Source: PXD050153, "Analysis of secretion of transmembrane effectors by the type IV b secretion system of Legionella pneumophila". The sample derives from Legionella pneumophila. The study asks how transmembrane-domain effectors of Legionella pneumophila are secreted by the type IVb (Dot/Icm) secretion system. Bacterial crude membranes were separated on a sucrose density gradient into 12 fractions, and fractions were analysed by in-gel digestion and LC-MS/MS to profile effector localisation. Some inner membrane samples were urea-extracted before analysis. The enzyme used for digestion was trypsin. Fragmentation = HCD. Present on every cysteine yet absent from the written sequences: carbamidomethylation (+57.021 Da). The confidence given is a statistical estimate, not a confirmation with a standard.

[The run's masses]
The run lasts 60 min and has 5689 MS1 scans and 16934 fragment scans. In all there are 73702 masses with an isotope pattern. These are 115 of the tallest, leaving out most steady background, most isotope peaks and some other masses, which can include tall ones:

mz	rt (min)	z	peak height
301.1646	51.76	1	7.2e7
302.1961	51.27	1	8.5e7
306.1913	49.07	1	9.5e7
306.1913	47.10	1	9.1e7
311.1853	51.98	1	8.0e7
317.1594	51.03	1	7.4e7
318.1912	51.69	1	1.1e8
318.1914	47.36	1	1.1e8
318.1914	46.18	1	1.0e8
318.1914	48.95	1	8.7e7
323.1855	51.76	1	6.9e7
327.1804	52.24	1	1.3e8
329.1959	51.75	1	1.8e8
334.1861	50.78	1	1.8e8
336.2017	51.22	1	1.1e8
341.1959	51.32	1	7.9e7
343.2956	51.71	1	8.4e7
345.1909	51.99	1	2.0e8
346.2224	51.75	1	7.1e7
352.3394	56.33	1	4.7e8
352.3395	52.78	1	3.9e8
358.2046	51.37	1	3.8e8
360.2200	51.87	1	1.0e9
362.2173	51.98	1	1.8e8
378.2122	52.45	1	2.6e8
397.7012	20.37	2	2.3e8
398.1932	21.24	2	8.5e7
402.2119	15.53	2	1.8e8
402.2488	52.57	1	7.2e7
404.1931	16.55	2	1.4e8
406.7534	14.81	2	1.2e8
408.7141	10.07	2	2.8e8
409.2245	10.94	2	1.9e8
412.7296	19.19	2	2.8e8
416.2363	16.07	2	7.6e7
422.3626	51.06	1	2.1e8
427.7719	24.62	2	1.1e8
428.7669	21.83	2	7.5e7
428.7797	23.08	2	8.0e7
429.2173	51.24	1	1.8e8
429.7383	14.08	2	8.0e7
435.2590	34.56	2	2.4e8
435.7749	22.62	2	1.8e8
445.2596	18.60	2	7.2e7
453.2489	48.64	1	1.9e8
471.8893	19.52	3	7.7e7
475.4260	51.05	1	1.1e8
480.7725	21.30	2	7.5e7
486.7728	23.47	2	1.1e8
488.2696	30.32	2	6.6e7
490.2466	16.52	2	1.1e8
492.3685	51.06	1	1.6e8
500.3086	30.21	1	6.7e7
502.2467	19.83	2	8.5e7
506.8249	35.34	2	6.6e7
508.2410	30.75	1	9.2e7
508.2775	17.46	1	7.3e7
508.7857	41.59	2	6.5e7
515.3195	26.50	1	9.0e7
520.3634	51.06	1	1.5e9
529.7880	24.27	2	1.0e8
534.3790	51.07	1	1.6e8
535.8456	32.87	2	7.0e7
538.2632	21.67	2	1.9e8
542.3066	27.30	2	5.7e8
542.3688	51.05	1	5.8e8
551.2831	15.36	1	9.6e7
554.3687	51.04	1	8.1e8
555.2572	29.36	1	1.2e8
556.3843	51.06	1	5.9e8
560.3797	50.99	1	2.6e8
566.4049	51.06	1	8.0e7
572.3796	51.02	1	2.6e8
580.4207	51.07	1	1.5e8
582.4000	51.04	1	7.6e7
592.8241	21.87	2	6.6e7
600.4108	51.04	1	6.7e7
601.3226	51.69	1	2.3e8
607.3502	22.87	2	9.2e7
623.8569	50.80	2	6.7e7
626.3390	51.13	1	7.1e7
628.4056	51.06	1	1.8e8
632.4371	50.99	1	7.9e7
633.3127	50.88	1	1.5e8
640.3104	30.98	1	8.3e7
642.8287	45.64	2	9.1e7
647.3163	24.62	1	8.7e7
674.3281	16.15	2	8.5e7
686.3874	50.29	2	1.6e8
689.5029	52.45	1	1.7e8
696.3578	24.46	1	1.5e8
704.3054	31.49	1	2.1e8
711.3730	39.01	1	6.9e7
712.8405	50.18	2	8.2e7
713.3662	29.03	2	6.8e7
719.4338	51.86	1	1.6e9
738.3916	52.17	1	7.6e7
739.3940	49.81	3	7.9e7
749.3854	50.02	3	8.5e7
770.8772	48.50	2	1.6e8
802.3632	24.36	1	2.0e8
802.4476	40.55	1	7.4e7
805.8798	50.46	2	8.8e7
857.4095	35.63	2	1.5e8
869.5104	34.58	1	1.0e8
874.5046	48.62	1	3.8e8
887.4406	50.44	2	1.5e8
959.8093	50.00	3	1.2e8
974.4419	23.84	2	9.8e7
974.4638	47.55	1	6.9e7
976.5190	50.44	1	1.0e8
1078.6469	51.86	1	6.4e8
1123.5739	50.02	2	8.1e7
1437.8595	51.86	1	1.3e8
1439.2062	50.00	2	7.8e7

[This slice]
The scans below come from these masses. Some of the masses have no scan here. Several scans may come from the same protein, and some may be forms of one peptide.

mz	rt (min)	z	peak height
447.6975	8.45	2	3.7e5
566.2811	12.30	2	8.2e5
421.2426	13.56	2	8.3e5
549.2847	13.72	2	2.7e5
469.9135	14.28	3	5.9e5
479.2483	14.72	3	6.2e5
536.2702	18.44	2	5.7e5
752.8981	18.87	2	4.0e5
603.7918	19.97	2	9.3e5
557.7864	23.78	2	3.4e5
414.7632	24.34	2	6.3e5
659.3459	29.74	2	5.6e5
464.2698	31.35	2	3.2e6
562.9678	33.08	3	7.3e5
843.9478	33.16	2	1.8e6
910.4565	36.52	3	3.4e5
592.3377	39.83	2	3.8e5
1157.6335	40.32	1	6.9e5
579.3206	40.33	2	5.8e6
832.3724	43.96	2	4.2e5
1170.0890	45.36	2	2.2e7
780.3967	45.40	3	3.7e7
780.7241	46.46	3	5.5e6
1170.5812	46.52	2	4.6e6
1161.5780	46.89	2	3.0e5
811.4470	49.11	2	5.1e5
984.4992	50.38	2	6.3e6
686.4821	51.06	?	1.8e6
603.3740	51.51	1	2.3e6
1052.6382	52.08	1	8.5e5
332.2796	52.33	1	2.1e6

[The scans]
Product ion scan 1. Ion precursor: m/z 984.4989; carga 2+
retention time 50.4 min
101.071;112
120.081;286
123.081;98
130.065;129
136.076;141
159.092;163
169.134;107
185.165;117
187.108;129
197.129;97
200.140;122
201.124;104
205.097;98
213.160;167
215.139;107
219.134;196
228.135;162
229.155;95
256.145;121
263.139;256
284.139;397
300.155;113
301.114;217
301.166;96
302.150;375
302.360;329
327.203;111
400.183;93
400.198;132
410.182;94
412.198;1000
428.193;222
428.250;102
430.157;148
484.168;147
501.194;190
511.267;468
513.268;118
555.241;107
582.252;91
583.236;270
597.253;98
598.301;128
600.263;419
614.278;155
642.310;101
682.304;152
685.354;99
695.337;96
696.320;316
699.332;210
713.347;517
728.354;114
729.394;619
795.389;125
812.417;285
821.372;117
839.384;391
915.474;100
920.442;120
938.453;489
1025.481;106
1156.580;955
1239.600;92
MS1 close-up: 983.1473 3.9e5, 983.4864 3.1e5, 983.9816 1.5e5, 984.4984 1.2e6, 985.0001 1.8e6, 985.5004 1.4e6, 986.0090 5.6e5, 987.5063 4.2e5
Candidates, best first: {"IVNGEEAVPGSWPWQVSL": 0.99}
Source protein: Chymotrypsinogen A (P00766, Bos taurus), a common contaminant
Fragment assignments: 219.13: y(2); 729.39: y(6); 915.47: y(7); 1156.58: y(10); 213.16: b(2); 327.20: b(3); 513.27: b(5); 642.31: b(6); 713.35: b(7); 812.42: b(8); 1239.60: b(12); 201.12: y(2)-18; 428.25: y(4)-18; 695.34: b(7)-18; 696.32: b(7)-17; 795.39: b(8)-17; 185.17: a(2); 685.35: a(7); 300.16: int(EAV); 301.11: int(NGE); 400.18: int(VNGE); 412.20: int(PWQ); 428.19: int(PGSW); 430.16: int(NGEE); 511.27: int(PWQV); 598.30: int(PWQVS); 101.07: Q immonium; 159.09: W immonium

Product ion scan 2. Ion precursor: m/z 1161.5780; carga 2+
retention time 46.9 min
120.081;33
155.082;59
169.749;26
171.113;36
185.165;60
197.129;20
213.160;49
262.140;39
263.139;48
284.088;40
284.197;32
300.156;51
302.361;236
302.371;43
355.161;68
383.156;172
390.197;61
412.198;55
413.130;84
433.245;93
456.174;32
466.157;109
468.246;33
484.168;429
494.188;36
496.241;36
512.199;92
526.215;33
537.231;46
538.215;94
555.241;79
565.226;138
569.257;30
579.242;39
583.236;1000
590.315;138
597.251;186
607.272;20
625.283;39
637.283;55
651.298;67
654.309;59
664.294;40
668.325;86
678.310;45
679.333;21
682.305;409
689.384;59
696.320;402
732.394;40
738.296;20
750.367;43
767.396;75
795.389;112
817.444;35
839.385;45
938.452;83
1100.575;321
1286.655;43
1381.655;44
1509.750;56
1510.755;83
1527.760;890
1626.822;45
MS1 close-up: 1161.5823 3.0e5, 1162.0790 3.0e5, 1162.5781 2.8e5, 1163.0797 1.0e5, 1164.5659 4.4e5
Candidates, best first: {"IVN(-17.03)GEEAVPGSWPWQVSLQDK": 0.70, "anything else": 0.30}
Source protein: Chymotrypsinogen A (P00766, Bos taurus), a common contaminant, if the peptide is right
Fragment assignments: 262.14: y(2); 390.20: y(3); 590.32: y(5); 689.38: y(6); 817.44: y(7); 1100.58: y(9); 1286.66: y(10); 1527.76: y(13); 1626.82: y(14); 213.16: b(2); 496.24: b(5); 625.28: b(6); 696.32: b(7); 795.39: b(8); 1509.75: y(13)-18; 607.27: b(6)-18; 678.31: b(7)-18; 185.17: a(2); 468.25: a(5); 668.33: a(7); 767.40: a(8); 284.09: int(N(-17.03)GE); 300.16: int(EAV); 383.16: int(VN(-17.03)GE); 412.20: int(PWQ); 413.13: int(N(-17.03)GEE); 1510.76: y(13)-18 13C

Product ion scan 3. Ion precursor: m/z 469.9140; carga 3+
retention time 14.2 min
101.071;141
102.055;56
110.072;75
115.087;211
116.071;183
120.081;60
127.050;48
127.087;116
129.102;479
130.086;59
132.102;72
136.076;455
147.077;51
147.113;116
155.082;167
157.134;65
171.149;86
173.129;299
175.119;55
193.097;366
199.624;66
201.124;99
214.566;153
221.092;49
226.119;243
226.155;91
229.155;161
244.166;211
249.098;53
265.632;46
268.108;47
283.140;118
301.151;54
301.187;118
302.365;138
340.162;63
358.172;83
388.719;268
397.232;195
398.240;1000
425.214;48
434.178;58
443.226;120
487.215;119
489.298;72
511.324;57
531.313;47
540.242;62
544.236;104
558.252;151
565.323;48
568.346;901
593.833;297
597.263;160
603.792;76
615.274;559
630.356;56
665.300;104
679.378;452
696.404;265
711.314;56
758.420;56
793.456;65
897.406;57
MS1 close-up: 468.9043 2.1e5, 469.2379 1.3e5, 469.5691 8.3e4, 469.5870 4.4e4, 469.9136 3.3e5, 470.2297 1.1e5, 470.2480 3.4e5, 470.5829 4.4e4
Candidates, best first: {"GDKGEAGPQGLPGPK": 0.99}
Source protein: Tail fiber protein (sclB, Q5ZS75)
Fragment assignments: 147.11: y(1); 244.17: y(2); 301.19: y(3); 398.24: y(4); 199.62: y(4)^2; 511.32: y(5); 568.35: y(6); 696.40: y(7); 793.46: y(8); 397.23: y(8)^2; 301.15: b(3); 358.17: b(4); 487.22: b(5); 558.25: b(6); 615.27: b(7); 897.41: b(10); 129.10: y(1)-18; 130.09: y(1)-17; 226.16: y(2)-18; 679.38: y(7)-17; 388.72: y(8)-17^2; 283.14: b(3)-18; 340.16: b(4)-18; 540.24: b(6)-18; 597.26: b(7)-18; 127.09: int(GP-28); 155.08: int(GP); 226.12: int(PQ); 101.07: Q immonium; 102.06: E immonium

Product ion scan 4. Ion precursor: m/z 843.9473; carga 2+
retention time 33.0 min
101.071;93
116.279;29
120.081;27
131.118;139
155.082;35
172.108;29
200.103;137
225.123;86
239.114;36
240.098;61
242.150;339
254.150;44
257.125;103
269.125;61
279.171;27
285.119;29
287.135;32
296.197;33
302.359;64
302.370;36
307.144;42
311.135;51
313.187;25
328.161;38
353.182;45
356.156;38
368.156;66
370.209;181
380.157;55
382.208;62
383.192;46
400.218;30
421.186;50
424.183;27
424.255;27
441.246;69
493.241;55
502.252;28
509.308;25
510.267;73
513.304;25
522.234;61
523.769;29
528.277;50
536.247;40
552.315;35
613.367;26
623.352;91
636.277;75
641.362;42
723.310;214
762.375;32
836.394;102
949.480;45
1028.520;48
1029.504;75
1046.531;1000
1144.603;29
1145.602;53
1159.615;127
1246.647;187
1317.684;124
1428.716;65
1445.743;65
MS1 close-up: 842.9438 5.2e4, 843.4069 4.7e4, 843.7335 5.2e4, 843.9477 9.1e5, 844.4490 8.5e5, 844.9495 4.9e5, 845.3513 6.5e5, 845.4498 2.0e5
Candidates, best first: {"LQQASLPLLSNTNCK": 0.99}
Source protein: Chymotrypsinogen A (P00766, Bos taurus), a common contaminant
Fragment assignments: 307.14: y(2); 421.19: y(3); 522.23: y(4); 636.28: y(5); 723.31: y(6); 836.39: y(7); 949.48: y(8); 1046.53: y(9); 523.77: y(9)^2; 1159.62: y(10); 1246.65: y(11); 1317.68: y(12); 1445.74: y(13); 242.15: b(2); 370.21: b(3); 441.25: b(4); 528.28: b(5); 641.36: b(6); 1028.52: y(9)-18; 1029.50: y(9)-17; 1428.72: y(13)-17; 225.12: b(2)-17; 353.18: b(3)-17; 510.27: b(5)-18; 623.35: b(6)-18; 613.37: a(6); 172.11: int(QA-28); 200.10: int(QA); 257.13: int(QQ); 269.13: int(QAS-18); 287.14: int(QAS); 328.16: int(QQA); 400.22: int(QASL); 101.07: Q immonium

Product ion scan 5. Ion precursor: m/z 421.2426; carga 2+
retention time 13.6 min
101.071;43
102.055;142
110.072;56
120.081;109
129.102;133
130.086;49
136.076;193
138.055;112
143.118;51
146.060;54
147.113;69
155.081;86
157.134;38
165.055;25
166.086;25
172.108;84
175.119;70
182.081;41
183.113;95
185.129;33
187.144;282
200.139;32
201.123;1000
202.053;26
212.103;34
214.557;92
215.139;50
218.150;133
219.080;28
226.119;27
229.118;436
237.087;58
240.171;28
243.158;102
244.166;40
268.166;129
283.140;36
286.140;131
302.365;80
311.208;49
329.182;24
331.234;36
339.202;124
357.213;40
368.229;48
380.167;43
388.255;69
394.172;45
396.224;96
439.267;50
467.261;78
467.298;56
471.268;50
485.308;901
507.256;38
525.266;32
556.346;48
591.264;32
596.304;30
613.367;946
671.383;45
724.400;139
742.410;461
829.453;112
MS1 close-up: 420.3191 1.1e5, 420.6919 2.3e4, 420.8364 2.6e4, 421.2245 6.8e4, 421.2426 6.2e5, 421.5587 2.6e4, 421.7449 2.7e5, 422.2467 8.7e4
Candidates, best first: {"VEGAPGLAK": 0.99}
Source protein: MoxR family ATPase (NCTC12000_03057, A0A129LE40)
Fragment assignments: 147.11: y(1); 218.15: y(2); 331.23: y(3); 388.26: y(4); 485.31: y(5); 243.16: y(5)^2; 556.35: y(6); 613.37: y(7); 742.41: y(8); 229.12: b(2); 286.14: b(3); 129.10: y(1)-18; 130.09: y(1)-17; 200.14: y(2)-18; 724.40: y(8)-18; 201.12: a(2); 155.08: int(PG); 157.13: int(LA-28); 185.13: int(LA); 226.12: int(GAP); 268.17: int(PGL); 283.14: int(GAPG); 339.20: int(APGL); 102.06: E immonium

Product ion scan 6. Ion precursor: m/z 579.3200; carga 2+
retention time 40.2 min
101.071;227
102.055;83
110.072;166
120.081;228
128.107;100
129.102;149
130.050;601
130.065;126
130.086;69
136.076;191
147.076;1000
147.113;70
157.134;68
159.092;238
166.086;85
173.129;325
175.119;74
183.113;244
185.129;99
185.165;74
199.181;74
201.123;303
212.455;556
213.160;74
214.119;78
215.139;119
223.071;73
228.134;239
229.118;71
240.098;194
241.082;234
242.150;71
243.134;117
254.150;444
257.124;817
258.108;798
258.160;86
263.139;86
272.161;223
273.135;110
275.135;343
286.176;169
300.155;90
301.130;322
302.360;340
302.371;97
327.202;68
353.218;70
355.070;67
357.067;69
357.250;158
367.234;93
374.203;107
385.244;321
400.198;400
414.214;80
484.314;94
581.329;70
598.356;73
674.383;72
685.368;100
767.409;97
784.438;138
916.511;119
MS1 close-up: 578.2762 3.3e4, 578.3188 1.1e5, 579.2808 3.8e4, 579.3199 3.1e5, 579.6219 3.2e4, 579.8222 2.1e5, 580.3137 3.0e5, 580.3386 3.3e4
Candidates, best first: {"VTALVNWVQQ": 0.99}
Source protein: Chymotrypsinogen A (P00766, Bos taurus), a common contaminant
Fragment assignments: 147.08: y(1); 275.14: y(2); 374.20: y(3); 201.12: b(2); 272.16: b(3); 385.24: b(4); 484.31: b(5); 598.36: b(6); 784.44: b(7); 130.05: y(1)-17; 257.12: y(2)-18; 258.11: y(2)-17; 183.11: b(2)-18; 254.15: b(3)-18; 367.23: b(4)-18; 581.33: b(6)-17; 767.41: b(7)-17; 173.13: a(2); 357.25: a(4); 157.13: int(AL-28); 185.13: int(AL); 185.17: int(LV-28); 213.16: int(LV); 214.12: int(VN); 228.13: int(VQ); 273.14: int(NW-28); 286.18: int(TAL); 301.13: int(NW); 327.20: int(LVN); 400.20: int(VNW); 414.21: int(WVQ); 101.07: Q immonium; 159.09: W immonium

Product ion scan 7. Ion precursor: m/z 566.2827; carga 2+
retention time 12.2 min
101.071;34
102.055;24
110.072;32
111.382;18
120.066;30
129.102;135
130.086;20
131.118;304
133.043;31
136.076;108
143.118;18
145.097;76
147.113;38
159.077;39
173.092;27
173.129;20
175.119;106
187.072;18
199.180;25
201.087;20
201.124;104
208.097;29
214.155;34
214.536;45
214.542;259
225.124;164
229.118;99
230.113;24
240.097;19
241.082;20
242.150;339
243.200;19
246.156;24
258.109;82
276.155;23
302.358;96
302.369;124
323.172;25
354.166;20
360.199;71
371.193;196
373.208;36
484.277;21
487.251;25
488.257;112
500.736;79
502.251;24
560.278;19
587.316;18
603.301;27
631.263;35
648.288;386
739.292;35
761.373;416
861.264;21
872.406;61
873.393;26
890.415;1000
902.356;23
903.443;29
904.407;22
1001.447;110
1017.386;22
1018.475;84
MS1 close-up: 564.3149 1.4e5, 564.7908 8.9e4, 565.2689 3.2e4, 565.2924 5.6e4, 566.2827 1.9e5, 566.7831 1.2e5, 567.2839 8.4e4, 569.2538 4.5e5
Candidates, best first: {"IQEICQNAR": 0.99}
Source protein: NAD-dependent dehydratase (C3928_04530, A0A2S6F1M9)
Fragment assignments: 175.12: y(1); 246.16: y(2); 360.20: y(3); 488.26: y(4); 648.29: y(5); 761.37: y(6); 890.42: y(7); 1018.48: y(8); 242.15: b(2); 371.19: b(3); 484.28: b(4); 631.26: y(5)-17; 872.41: y(7)-18; 873.39: y(7)-17; 1001.45: y(8)-17; 500.74: y(8)-18^2; 225.12: b(2)-17; 354.17: b(3)-17; 214.16: a(2); 230.11: int(QE-28); 240.10: int(QE-18); 258.11: int(QE); 101.07: Q immonium; 102.06: E immonium; 133.04: C(cam) immonium

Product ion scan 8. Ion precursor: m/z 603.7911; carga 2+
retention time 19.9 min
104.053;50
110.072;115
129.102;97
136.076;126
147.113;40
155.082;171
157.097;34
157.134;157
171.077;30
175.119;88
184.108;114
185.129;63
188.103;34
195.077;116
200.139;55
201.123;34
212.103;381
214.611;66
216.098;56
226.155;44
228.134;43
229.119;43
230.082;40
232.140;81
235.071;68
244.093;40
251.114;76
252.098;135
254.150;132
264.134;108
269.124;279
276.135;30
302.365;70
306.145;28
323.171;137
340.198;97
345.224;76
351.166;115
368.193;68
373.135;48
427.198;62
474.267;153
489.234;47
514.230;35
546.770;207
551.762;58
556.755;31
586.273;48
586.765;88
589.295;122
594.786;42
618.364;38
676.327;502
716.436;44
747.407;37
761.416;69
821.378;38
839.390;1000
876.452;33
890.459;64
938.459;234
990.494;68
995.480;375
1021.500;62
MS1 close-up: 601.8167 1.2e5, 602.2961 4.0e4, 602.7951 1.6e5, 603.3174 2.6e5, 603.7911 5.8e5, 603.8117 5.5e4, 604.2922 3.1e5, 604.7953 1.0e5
Candidates, best first: {"NPGVYSDELGR": 0.99}
Source protein: MoxR family ATPase (NCTC12000_03057, A0A129LE40)
Fragment assignments: 175.12: y(1); 232.14: y(2); 345.22: y(3); 474.27: y(4); 589.30: y(5); 676.33: y(6); 839.39: y(7); 938.46: y(8); 995.48: y(9); 546.77: y(10)^2; 212.10: b(2); 269.12: b(3); 368.19: b(4); 821.38: y(7)-18; 489.23: y(9)-18^2; 195.08: b(2)-17; 251.11: b(3)-18; 252.10: b(3)-17; 351.17: b(4)-17; 514.23: b(5)-17; 184.11: a(2); 340.20: a(4); 594.79: precursor-18^2; 129.10: int(GV-28); 155.08: int(PG); 157.10: int(GV); 254.15: int(PGV); 136.08: Y immonium

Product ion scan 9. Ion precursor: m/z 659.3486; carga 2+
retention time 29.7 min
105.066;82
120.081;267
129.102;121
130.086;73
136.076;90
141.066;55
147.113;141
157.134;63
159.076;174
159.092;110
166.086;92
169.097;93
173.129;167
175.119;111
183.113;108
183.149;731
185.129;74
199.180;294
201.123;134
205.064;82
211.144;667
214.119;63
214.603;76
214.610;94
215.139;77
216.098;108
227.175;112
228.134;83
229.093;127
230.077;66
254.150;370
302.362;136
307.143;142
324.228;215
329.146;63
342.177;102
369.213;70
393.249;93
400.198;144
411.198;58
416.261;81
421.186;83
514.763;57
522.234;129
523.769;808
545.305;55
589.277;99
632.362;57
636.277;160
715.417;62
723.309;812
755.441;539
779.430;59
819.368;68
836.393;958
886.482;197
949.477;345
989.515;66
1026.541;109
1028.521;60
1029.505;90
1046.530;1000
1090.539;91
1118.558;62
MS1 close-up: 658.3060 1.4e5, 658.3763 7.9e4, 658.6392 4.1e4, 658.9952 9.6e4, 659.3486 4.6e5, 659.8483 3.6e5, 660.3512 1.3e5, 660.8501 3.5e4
Relative to scan 4, this peptide measures about 369.20 Da lighter. Recurring here: that scan's y(3), y(4), y(5), y(6), y(7), y(8), y(9) and y(9)^2. Shifted by that mass: scan 4's b(5) to 159.08 (b(2) here).
Candidates, best first: {"ASLPLLSNTNCK": 0.99}
Source protein: Chymotrypsinogen A (P00766, Bos taurus), a common contaminant
Fragment assignments: 147.11: y(1); 307.14: y(2); 421.19: y(3); 522.23: y(4); 636.28: y(5); 723.31: y(6); 836.39: y(7); 949.48: y(8); 1046.53: y(9); 523.77: y(9)^2; 159.08: b(2); 369.21: b(4); 129.10: y(1)-18; 130.09: y(1)-17; 819.37: y(7)-17; 1028.52: y(9)-18; 1029.51: y(9)-17; 514.76: y(9)-18^2; 141.07: b(2)-18; 254.15: b(3)-18; 779.43: b(8)-17; 173.13: int(SL-28); 183.11: int(SL-18); 183.15: int(LP-28); 199.18: int(LL-28); 201.12: int(SL); 211.14: int(LP); 216.10: int(NT); 227.18: int(LL); 324.23: int(LPL)

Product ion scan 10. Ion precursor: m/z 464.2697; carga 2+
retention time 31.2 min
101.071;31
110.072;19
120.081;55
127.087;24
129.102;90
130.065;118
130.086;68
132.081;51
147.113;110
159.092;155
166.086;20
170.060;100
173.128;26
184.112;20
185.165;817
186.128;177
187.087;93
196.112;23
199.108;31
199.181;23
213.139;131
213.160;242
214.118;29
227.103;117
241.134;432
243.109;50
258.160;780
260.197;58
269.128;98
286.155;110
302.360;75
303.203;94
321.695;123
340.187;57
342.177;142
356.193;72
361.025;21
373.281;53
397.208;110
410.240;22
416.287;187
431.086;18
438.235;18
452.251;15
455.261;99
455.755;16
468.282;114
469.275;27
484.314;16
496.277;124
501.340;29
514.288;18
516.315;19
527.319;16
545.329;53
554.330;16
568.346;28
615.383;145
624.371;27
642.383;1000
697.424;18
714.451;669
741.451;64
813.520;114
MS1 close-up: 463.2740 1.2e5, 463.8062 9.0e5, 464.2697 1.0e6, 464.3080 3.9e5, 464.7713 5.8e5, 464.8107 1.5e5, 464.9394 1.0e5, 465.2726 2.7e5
Candidates, best first: not identified

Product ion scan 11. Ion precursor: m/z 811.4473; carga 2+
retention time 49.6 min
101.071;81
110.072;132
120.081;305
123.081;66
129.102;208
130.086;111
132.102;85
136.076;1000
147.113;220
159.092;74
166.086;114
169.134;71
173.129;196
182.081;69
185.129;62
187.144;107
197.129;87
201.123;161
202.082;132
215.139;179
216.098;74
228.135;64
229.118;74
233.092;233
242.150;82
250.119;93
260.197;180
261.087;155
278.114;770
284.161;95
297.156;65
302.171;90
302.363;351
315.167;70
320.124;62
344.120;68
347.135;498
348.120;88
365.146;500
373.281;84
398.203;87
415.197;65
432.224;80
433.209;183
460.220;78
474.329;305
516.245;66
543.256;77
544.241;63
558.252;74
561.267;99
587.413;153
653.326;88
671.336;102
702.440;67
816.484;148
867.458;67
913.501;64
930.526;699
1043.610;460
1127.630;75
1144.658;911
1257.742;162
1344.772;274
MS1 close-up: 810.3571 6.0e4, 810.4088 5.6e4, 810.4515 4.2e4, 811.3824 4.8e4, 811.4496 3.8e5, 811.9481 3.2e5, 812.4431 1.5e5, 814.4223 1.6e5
Candidates, best first: {"YNSLTINNDITLLK": 0.99}
Source protein: Chymotrypsinogen A (P00766, Bos taurus), a common contaminant
Fragment assignments: 147.11: y(1); 260.20: y(2); 373.28: y(3); 474.33: y(4); 587.41: y(5); 702.44: y(6); 816.48: y(7); 930.53: y(8); 1043.61: y(9); 1144.66: y(10); 1257.74: y(11); 1344.77: y(12); 278.11: b(2); 365.15: b(3); 129.10: y(1)-18; 130.09: y(1)-17; 913.50: y(8)-17; 1127.63: y(10)-17; 261.09: b(2)-17; 347.14: b(3)-18; 348.12: b(3)-17; 460.22: b(4)-18; 561.27: b(5)-18; 250.12: a(2); 173.13: int(SL-28); 187.14: int(LT-28); 197.13: int(LT-18); 201.12: int(SL); 202.08: int(NS); 215.14: int(LT); 228.14: int(IN); 229.12: int(DI); 284.16: int(SLT-18); 297.16: int(NSL-18); 302.17: int(SLT); 315.17: int(NSL); 344.12: int(NND); 136.08: Y immonium

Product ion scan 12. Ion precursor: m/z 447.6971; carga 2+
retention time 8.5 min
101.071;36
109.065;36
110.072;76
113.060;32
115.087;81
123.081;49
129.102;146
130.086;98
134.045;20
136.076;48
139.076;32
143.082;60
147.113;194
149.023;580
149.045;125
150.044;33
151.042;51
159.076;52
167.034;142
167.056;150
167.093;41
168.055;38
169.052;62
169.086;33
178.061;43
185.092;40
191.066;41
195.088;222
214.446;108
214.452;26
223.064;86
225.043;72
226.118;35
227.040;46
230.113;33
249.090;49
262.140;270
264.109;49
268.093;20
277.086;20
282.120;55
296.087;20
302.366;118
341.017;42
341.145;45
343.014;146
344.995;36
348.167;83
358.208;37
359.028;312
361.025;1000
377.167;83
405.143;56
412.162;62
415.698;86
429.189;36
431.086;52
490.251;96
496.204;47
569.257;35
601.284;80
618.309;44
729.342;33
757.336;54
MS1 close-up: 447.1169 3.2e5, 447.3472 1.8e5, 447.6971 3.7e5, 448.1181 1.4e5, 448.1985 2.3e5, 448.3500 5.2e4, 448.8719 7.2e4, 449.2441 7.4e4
Candidates, best first: {"M(+15.99)EQLDDK": 0.99}
Source protein: MoxR family ATPase (NCTC12000_03057, A0A129LE40)
Fragment assignments: 147.11: y(1); 262.14: y(2); 377.17: y(3); 490.25: y(4); 618.31: y(5); 277.09: b(2); 405.14: b(3); 129.10: y(1)-18; 130.09: y(1)-17; 601.28: y(5)-17; 729.34: y(6)-18; 341.15: b(3)-64; 569.26: b(5)-64; 249.09: a(2); 415.70: precursor-64^2; 101.07: Q immonium

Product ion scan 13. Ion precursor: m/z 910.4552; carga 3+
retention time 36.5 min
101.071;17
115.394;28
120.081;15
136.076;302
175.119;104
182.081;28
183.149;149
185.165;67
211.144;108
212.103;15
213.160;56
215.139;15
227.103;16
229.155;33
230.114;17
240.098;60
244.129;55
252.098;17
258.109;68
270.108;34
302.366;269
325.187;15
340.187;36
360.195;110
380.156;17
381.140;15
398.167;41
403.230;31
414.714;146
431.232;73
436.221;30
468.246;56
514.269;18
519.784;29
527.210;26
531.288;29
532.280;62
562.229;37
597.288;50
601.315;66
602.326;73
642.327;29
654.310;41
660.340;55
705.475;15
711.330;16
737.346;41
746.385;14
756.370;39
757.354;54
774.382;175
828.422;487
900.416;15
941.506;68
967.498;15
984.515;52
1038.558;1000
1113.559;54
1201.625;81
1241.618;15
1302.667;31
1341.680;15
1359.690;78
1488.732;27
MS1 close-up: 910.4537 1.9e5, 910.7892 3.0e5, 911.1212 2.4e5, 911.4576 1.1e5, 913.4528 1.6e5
Candidates, best first: {"LVM(+15.99)ATQNPIEQEGTYPLPEAQLDR": 0.99}
Source protein: MoxR family ATPase (NCTC12000_03057, A0A129LE40)
Fragment assignments: 175.12: y(1); 403.23: y(3); 531.29: y(4); 602.33: y(5); 828.42: y(7); 414.71: y(7)^2; 941.51: y(8); 1038.56: y(9); 519.78: y(9)^2; 1201.63: y(10); 601.32: y(10)^2; 1302.67: y(11); 1359.69: y(12); 1488.73: y(13); 213.16: b(2); 360.20: b(3); 431.23: b(4); 532.28: b(5); 660.34: b(6); 774.38: b(7); 984.52: b(9); 1113.56: b(10); 1241.62: b(11); 1341.68: y(12)-18; 514.27: b(5)-18; 642.33: b(6)-18; 756.37: b(7)-18; 757.35: b(7)-17; 967.50: b(9)-17; 185.17: a(2); 746.39: a(7); 183.15: int(PI-28); 211.14: int(PI); 212.10: int(NP); 227.10: int(PE); 230.11: int(TQ); 240.10: int(EQ-18); 258.11: int(EQ); 325.19: int(NPI); 340.19: int(PIE); 468.25: int(PIEQ); 597.29: int(PIEQE); 654.31: int(PIEQEG); 101.07: Q immonium; 136.08: Y immonium

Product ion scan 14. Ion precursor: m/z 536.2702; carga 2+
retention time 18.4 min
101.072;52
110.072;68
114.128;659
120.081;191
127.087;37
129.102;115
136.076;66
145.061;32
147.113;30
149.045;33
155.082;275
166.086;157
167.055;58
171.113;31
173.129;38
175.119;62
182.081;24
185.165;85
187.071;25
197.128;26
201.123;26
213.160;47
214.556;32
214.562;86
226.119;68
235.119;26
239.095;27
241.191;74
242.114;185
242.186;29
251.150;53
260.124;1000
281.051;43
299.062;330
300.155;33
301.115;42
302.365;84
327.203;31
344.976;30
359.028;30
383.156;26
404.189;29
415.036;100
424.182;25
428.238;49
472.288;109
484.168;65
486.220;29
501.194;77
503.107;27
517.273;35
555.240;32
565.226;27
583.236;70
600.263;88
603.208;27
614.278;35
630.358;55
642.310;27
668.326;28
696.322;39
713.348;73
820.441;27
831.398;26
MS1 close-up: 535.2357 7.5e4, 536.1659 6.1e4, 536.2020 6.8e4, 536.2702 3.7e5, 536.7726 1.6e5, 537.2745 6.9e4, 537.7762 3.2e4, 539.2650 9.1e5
Compared with scan 1, this peptide measures about 896.46 Da lighter. Shared peaks include scan 1's b(2), b(3), b(6) and b(7). Moved by the same mass: that scan's y(10) to 260.12 (y(3) here).
Candidates, best first: {"IVNGEEAVPGS": 0.99}
Source protein: Chymotrypsinogen A (P00766, Bos taurus), a common contaminant
Fragment assignments: 260.12: y(3); 213.16: b(2); 327.20: b(3); 642.31: b(6); 713.35: b(7); 145.06: y(2)-18; 242.11: y(3)-18; 696.32: b(7)-17; 185.17: a(2); 300.16: int(EAV); 301.12: int(NGE)

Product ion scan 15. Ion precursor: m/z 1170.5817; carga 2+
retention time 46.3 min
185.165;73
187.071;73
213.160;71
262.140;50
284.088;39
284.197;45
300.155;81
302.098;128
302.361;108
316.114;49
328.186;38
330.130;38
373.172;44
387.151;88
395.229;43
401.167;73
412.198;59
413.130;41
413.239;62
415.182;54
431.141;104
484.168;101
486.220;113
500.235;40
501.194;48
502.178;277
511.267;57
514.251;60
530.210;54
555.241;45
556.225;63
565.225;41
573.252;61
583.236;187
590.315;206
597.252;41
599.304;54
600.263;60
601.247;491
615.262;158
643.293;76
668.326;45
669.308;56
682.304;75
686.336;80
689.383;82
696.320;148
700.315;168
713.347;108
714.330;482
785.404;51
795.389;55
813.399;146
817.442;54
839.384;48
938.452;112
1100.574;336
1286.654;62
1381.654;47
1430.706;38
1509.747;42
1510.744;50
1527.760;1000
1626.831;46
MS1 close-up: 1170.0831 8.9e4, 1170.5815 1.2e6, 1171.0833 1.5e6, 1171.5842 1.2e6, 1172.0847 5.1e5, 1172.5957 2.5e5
Candidates, best first: {"IVN(+0.98)GEEAVPGSWPWQVSLQDK": 0.98}
Source protein: Chymotrypsinogen A (P00766, Bos taurus), a common contaminant
Fragment assignments: 262.14: y(2); 590.32: y(5); 689.38: y(6); 817.44: y(7); 1100.57: y(9); 1286.65: y(10); 1430.71: y(12); 1527.76: y(13); 1626.83: y(14); 213.16: b(2); 328.19: b(3); 514.25: b(5); 643.29: b(6); 714.33: b(7); 813.40: b(8); 373.17: y(3)-17; 1509.75: y(13)-18; 1510.74: y(13)-17; 696.32: b(7)-18; 795.39: b(8)-18; 185.17: a(2); 686.34: a(7); 785.40: a(8); 187.07: int(GE); 284.09: int(N(+0.98)GE-18); 300.16: int(EAV); 302.10: int(N(+0.98)GE); 316.11: int(GEE); 330.13: int(EEA); 387.15: int(GEEA); 401.17: int(VN(+0.98)GE); 412.20: int(PWQ); 431.14: int(N(+0.98)GEE); 511.27: int(PWQV)

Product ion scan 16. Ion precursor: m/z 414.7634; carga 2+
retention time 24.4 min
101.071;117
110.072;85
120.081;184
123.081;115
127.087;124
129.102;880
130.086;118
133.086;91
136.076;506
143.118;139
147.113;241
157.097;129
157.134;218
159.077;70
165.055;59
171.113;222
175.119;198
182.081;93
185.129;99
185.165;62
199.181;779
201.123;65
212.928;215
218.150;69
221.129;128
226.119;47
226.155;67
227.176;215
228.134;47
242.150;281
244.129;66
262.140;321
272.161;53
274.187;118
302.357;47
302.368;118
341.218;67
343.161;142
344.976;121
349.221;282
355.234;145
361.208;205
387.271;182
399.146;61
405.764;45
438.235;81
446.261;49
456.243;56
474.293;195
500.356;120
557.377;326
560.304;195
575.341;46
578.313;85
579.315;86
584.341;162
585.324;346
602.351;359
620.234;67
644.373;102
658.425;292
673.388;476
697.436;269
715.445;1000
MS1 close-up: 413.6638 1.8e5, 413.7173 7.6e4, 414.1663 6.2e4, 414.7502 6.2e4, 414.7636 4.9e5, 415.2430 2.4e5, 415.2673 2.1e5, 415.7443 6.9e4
Candidates, best first: {"ILQLVDK": 0.99}
Source protein: NAD-dependent dehydratase (C3928_04530, A0A2S6F1M9)
Fragment assignments: 147.11: y(1); 262.14: y(2); 361.21: y(3); 474.29: y(4); 602.35: y(5); 227.18: b(2); 355.23: b(3); 129.10: y(1)-18; 130.09: y(1)-17; 244.13: y(2)-18; 584.34: y(5)-18; 585.32: y(5)-17; 199.18: a(2); 341.22: int(QLV); 456.24: int(QLVD); 101.07: Q immonium
Probable second peptide in the scan: IGTGLIVR (2+, m/z 414.77): 171.11: b(2); 175.12: y(1); 272.16: b(3); 274.19: y(2); 387.27: y(3); 500.36: y(4); 557.38: y(5); 658.43: y(6); 715.45: y(7)

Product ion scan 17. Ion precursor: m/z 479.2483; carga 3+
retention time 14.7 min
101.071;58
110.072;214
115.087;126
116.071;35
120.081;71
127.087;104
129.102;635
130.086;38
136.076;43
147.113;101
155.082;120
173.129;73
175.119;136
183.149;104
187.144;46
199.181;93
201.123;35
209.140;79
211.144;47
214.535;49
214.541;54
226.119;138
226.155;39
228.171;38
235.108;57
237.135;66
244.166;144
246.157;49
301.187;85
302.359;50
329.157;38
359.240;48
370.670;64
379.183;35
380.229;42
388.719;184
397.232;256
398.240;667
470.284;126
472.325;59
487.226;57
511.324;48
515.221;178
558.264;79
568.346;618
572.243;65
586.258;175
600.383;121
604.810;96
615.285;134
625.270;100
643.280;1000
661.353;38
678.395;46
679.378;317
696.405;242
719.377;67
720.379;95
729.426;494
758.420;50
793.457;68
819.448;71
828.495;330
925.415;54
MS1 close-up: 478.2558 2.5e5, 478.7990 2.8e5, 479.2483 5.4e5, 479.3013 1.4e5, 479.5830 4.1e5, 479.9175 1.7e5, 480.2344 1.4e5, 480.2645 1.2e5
Candidates, best first: {"GDRGEAGPQGLPGPK": 0.99}
Source protein: Tail fiber protein (sclB, Q5ZS75)
Fragment assignments: 147.11: y(1); 244.17: y(2); 301.19: y(3); 398.24: y(4); 511.32: y(5); 568.35: y(6); 696.41: y(7); 793.46: y(8); 397.23: y(8)^2; 329.16: b(3); 515.22: b(5); 586.26: b(6); 643.28: b(7); 370.67: b(8)^2; 925.42: b(10); 129.10: y(1)-18; 130.09: y(1)-17; 226.16: y(2)-18; 380.23: y(4)-18; 679.38: y(7)-17; 388.72: y(8)-17^2; 625.27: b(7)-18; 487.23: a(5); 558.26: a(6); 615.29: a(7); 127.09: int(GP-28); 155.08: int(GP); 183.15: int(LP-28); 211.14: int(LP); 226.12: int(PQ); 101.07: Q immonium
Probable second peptide in the scan: KVEQLIAR (2+, m/z 478.80): 175.12: y(1); 228.17: b(2); 246.16: y(2); 359.24: y(3); 472.33: y(4); 600.38: y(5); 729.43: y(6); 828.50: y(7)

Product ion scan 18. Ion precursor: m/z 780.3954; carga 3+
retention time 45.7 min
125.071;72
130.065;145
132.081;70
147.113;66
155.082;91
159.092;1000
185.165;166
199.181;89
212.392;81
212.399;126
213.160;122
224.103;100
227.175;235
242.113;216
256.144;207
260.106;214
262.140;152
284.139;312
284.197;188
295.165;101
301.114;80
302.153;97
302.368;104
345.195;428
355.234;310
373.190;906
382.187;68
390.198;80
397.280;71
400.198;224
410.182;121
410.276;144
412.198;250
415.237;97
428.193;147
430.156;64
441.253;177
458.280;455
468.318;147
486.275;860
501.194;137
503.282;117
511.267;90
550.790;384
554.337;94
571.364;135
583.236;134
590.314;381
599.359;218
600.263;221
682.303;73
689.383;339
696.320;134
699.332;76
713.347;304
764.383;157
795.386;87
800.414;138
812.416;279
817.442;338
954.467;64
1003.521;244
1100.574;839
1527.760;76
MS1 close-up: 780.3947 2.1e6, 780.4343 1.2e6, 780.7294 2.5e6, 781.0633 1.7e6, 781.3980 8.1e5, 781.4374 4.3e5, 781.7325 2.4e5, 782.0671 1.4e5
Relative to scan 15, the neutral mass is about 0.98 Da lighter. The peaks in common include that scan's b(2), y(2), y(5), y(6), y(7), y(9) and y(13). Shifted by that mass: that scan's b(7) to 713.35, b(8) to 812.42.
Candidates, best first: {"IVNGEEAVPGSWPWQVSLQDK": 0.99}
Source protein: Chymotrypsinogen A (P00766, Bos taurus), a common contaminant
Fragment assignments: 147.11: y(1); 262.14: y(2); 390.20: y(3); 503.28: y(4); 590.31: y(5); 689.38: y(6); 345.20: y(6)^2; 817.44: y(7); 1003.52: y(8); 1100.57: y(9); 550.79: y(9)^2; 1527.76: y(13); 764.38: y(13)^2; 213.16: b(2); 713.35: b(7); 812.42: b(8); 800.41: y(7)-17; 696.32: b(7)-17; 795.39: b(8)-17; 185.17: a(2); 155.08: int(PG); 224.10: int(PGS-18); 242.11: int(PGS); 256.14: int(WP-28); 284.14: int(WP); 301.11: int(NGE); 412.20: int(PWQ); 428.19: int(PGSW); 430.16: int(NGEE); 511.27: int(PWQV); 159.09: W immonium

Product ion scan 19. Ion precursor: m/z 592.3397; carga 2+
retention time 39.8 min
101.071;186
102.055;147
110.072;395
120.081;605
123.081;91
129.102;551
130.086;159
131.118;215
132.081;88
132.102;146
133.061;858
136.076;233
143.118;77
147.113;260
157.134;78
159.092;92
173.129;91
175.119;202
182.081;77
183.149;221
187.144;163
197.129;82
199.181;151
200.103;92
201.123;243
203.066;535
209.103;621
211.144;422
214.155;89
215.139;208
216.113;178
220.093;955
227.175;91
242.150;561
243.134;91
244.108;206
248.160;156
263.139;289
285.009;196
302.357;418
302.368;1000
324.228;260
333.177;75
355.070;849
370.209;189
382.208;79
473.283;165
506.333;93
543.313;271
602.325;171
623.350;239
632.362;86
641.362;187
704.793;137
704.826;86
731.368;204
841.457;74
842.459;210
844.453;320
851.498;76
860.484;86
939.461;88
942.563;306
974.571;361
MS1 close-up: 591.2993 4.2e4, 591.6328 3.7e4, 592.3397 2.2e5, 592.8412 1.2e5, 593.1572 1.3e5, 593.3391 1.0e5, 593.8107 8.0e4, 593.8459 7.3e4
Compared with scan 4, the neutral mass is about 503.22 Da lighter. Recurring here: that scan's b(2), b(3) and b(6). Shifted by that mass: scan 4's y(5) to 133.06 (y(1) here), y(6) to 220.09 (y(2) here), y(7) to 333.18 (y(3) here), y(9) to 543.31 (y(5) here).
Candidates, best first: {"LQQASLPLLSN": 0.99}
Source protein: Chymotrypsinogen A (P00766, Bos taurus), a common contaminant
Fragment assignments: 133.06: y(1); 220.09: y(2); 333.18: y(3); 543.31: y(5); 242.15: b(2); 370.21: b(3); 641.36: b(6); 851.50: b(8); 203.07: y(2)-17; 623.35: b(6)-18; 214.16: a(2); 324.23: int(LPL); 101.07: Q immonium

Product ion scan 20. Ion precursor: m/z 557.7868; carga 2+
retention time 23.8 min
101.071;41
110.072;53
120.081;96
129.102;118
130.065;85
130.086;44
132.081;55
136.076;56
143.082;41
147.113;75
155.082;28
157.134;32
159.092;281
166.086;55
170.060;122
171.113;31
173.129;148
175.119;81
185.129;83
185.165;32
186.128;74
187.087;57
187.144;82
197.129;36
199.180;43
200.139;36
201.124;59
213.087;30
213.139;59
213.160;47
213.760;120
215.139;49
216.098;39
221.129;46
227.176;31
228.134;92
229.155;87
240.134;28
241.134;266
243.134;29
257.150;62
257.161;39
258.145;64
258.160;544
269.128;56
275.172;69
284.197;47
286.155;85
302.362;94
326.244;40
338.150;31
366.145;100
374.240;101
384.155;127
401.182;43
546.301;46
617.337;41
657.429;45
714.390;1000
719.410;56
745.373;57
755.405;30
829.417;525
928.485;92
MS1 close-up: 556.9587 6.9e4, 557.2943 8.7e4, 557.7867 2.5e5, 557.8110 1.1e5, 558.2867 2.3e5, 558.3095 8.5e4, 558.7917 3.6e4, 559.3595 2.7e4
Candidates, best first: {"WVDPANSGIR": 0.99}
Source protein: Tail fiber protein (sclB, Q5ZS75)
Fragment assignments: 175.12: y(1); 546.30: y(5); 617.34: y(6); 714.39: y(7); 829.42: y(8); 928.49: y(9); 286.16: b(2); 401.18: b(3); 258.16: a(2); 171.11: int(GI); 213.09: int(DP); 240.13: int(SGI-18); 258.15: int(SGI); 159.09: W immonium

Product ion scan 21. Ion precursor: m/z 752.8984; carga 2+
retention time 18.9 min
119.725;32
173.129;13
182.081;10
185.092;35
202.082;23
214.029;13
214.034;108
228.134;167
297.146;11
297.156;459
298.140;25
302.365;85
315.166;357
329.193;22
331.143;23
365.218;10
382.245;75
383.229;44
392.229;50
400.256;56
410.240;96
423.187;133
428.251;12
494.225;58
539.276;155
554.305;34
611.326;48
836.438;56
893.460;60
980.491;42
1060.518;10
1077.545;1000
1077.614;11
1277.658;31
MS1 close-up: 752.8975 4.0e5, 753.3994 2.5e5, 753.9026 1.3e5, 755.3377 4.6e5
Candidates, best first: {"INSIPSGPQGPQGPR": 0.99}
Source protein: Tail fiber protein (sclB, Q5ZS75)
Fragment assignments: 329.19: y(3); 554.31: y(5); 611.33: y(6); 836.44: y(8); 893.46: y(9); 980.49: y(10); 1077.55: y(11); 539.28: y(11)^2; 1277.66: y(13); 228.13: b(2); 315.17: b(3); 428.25: b(4); 1060.52: y(11)-17; 297.16: b(3)-18; 298.14: b(3)-17; 410.24: b(4)-18; 400.26: a(4); 185.09: int(PS); 202.08: int(NS)

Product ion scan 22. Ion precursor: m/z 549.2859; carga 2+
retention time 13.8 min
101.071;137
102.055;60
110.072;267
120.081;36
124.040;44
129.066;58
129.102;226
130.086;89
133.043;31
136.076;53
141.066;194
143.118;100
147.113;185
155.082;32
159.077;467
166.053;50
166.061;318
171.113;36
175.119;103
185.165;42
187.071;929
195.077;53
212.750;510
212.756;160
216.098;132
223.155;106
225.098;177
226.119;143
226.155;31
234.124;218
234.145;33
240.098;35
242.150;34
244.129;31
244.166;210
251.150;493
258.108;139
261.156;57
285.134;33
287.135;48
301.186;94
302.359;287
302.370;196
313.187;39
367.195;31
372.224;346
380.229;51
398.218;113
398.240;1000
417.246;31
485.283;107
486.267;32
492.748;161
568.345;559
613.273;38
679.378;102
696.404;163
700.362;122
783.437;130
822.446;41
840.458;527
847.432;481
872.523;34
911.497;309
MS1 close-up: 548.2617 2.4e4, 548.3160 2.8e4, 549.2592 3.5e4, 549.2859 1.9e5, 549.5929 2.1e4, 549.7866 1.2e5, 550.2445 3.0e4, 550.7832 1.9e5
Candidates, best first: {"GEAGSQGLPGPK": 0.99}
Source protein: Tail fiber protein (sclB, Q5ZS75)
Fragment assignments: 147.11: y(1); 244.17: y(2); 301.19: y(3); 398.24: y(4); 568.35: y(6); 696.40: y(7); 783.44: y(8); 840.46: y(9); 911.50: y(10); 187.07: b(2); 258.11: b(3); 129.10: y(1)-18; 130.09: y(1)-17; 226.16: y(2)-18; 380.23: y(4)-18; 679.38: y(7)-17; 822.45: y(9)-18; 240.10: b(3)-18; 159.08: a(2); 129.07: int(AG); 143.12: int(GL-28); 155.08: int(PG); 171.11: int(GL); 216.10: int(SQ); 101.07: Q immonium; 102.06: E immonium

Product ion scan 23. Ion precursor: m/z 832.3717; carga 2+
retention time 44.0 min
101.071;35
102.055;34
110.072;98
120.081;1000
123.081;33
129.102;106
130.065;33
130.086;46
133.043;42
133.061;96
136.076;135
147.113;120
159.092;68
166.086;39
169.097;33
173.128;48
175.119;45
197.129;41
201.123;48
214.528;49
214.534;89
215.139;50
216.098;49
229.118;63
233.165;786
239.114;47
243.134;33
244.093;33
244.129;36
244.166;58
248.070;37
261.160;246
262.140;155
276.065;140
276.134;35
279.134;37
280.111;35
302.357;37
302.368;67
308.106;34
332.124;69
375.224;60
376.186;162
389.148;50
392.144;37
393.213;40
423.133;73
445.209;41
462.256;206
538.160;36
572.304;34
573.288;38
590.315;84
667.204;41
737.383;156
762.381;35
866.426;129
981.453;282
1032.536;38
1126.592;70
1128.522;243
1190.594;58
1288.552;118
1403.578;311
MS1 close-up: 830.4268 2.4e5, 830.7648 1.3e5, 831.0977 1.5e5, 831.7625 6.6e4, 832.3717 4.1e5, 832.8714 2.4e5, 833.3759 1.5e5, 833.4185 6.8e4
Candidates, best first: {"FLDCFDEFQSLDK": 0.99}
Source protein: DUF5638 domain-containing protein (NCTC12000_02419, A0A378K6T7)
Fragment assignments: 147.11: y(1); 262.14: y(2); 375.22: y(3); 462.26: y(4); 590.32: y(5); 737.38: y(6); 866.43: y(7); 981.45: y(8); 1128.52: y(9); 1288.55: y(10); 1403.58: y(11); 261.16: b(2); 376.19: b(3); 129.10: y(1)-18; 130.09: y(1)-17; 244.13: y(2)-18; 572.30: y(5)-18; 573.29: y(5)-17; 233.17: a(2); 173.13: int(SL-28); 201.12: int(SL); 216.10: int(QS); 229.12: int(LD); 248.07: int(DC-28); 276.07: int(DC); 276.13: int(FQ); 280.11: int(CF-28); 308.11: int(CF); 389.15: int(LDC); 392.14: int(FDE); 423.13: int(DCF); 538.16: int(DCFD); 101.07: Q immonium; 102.06: E immonium; 120.08: F immonium; 133.04: C(cam) immonium

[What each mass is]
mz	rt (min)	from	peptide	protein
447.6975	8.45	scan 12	M(+15.99)EQLDDK	MoxR family ATPase (A0A129LE40)
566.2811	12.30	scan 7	IQEICQNAR	NAD-dependent dehydratase (A0A2S6F1M9)
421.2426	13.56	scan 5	VEGAPGLAK	MoxR family ATPase (A0A129LE40)
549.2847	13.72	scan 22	GEAGSQGLPGPK	sclB
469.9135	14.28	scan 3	GDKGEAGPQGLPGPK	sclB
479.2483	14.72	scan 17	GDRGEAGPQGLPGPK	sclB
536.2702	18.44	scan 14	IVNGEEAVPGS	Chymotrypsinogen A (P00766) of Bos taurus, a contaminant
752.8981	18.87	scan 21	INSIPSGPQGPQGPR	sclB
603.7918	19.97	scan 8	NPGVYSDELGR	MoxR family ATPase (A0A129LE40)
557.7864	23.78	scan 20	WVDPANSGIR	sclB
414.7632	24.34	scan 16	ILQLVDK	NAD-dependent dehydratase (A0A2S6F1M9)
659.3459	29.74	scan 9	ASLPLLSNTNCK	Chymotrypsinogen A (P00766) of Bos taurus, a contaminant
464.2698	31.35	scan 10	unknown	-
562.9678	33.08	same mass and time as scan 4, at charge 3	LQQASLPLLSNTNCK	Chymotrypsinogen A (P00766) of Bos taurus, a contaminant
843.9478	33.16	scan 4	LQQASLPLLSNTNCK	Chymotrypsinogen A (P00766) of Bos taurus, a contaminant
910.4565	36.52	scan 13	LVM(+15.99)ATQNPIEQEGTYPLPEAQLDR	MoxR family ATPase (A0A129LE40)
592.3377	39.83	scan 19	LQQASLPLLSN	Chymotrypsinogen A (P00766) of Bos taurus, a contaminant
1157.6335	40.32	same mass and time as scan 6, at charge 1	VTALVNWVQQ	Chymotrypsinogen A (P00766) of Bos taurus, a contaminant
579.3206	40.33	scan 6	VTALVNWVQQ	Chymotrypsinogen A (P00766) of Bos taurus, a contaminant
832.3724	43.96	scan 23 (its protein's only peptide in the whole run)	FLDCFDEFQSLDK	DUF5638 domain-containing protein (A0A378K6T7) (rests on one peptide)
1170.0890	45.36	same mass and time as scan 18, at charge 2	IVNGEEAVPGSWPWQVSLQDK	Chymotrypsinogen A (P00766) of Bos taurus, a contaminant
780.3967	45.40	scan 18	IVNGEEAVPGSWPWQVSLQDK	Chymotrypsinogen A (P00766) of Bos taurus, a contaminant
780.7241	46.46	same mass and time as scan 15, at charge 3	IVN(+0.98)GEEAVPGSWPWQVSLQDK	Chymotrypsinogen A (P00766) of Bos taurus, a contaminant
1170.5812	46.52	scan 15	IVN(+0.98)GEEAVPGSWPWQVSLQDK	Chymotrypsinogen A (P00766) of Bos taurus, a contaminant
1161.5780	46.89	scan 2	IVN(-17.03)GEEAVPGSWPWQVSLQDK (uncertain)	Chymotrypsinogen A (P00766) of Bos taurus, a contaminant, if the peptide is right
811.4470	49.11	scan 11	YNSLTINNDITLLK	Chymotrypsinogen A (P00766) of Bos taurus, a contaminant
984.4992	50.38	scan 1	IVNGEEAVPGSWPWQVSL	Chymotrypsinogen A (P00766) of Bos taurus, a contaminant
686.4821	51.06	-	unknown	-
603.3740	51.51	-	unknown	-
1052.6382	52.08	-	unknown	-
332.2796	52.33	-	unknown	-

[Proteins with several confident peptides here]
- Scans 1, 4, 6, 9, 11, 14, 15, 18 and 19: 8 peptides of Chymotrypsinogen A (P00766, Bos taurus), a common contaminant. These scans cover residues 16-36, 94-107, 155-169 and 231-240 of its 245 residues. Scan 2 may belong here too.
- Scans 3, 17, 20, 21 and 22: 5 peptides of Tail fiber protein (sclB, Q5ZS75). These scans cover residues 48-62, 87-101, 222-236, 285-296 and 361-370 of its 493 residues.
- Scans 5, 8, 12 and 13: 4 peptides of MoxR family ATPase (NCTC12000_03057, A0A129LE40). These scans cover residues 1-7, 49-57, 150-173 and 247-257 of its 331 residues.
- Scans 7 and 16: 2 peptides of NAD-dependent dehydratase (C3928_04530, A0A2S6F1M9). These scans cover residues 151-159 and 182-188 of its 318 residues.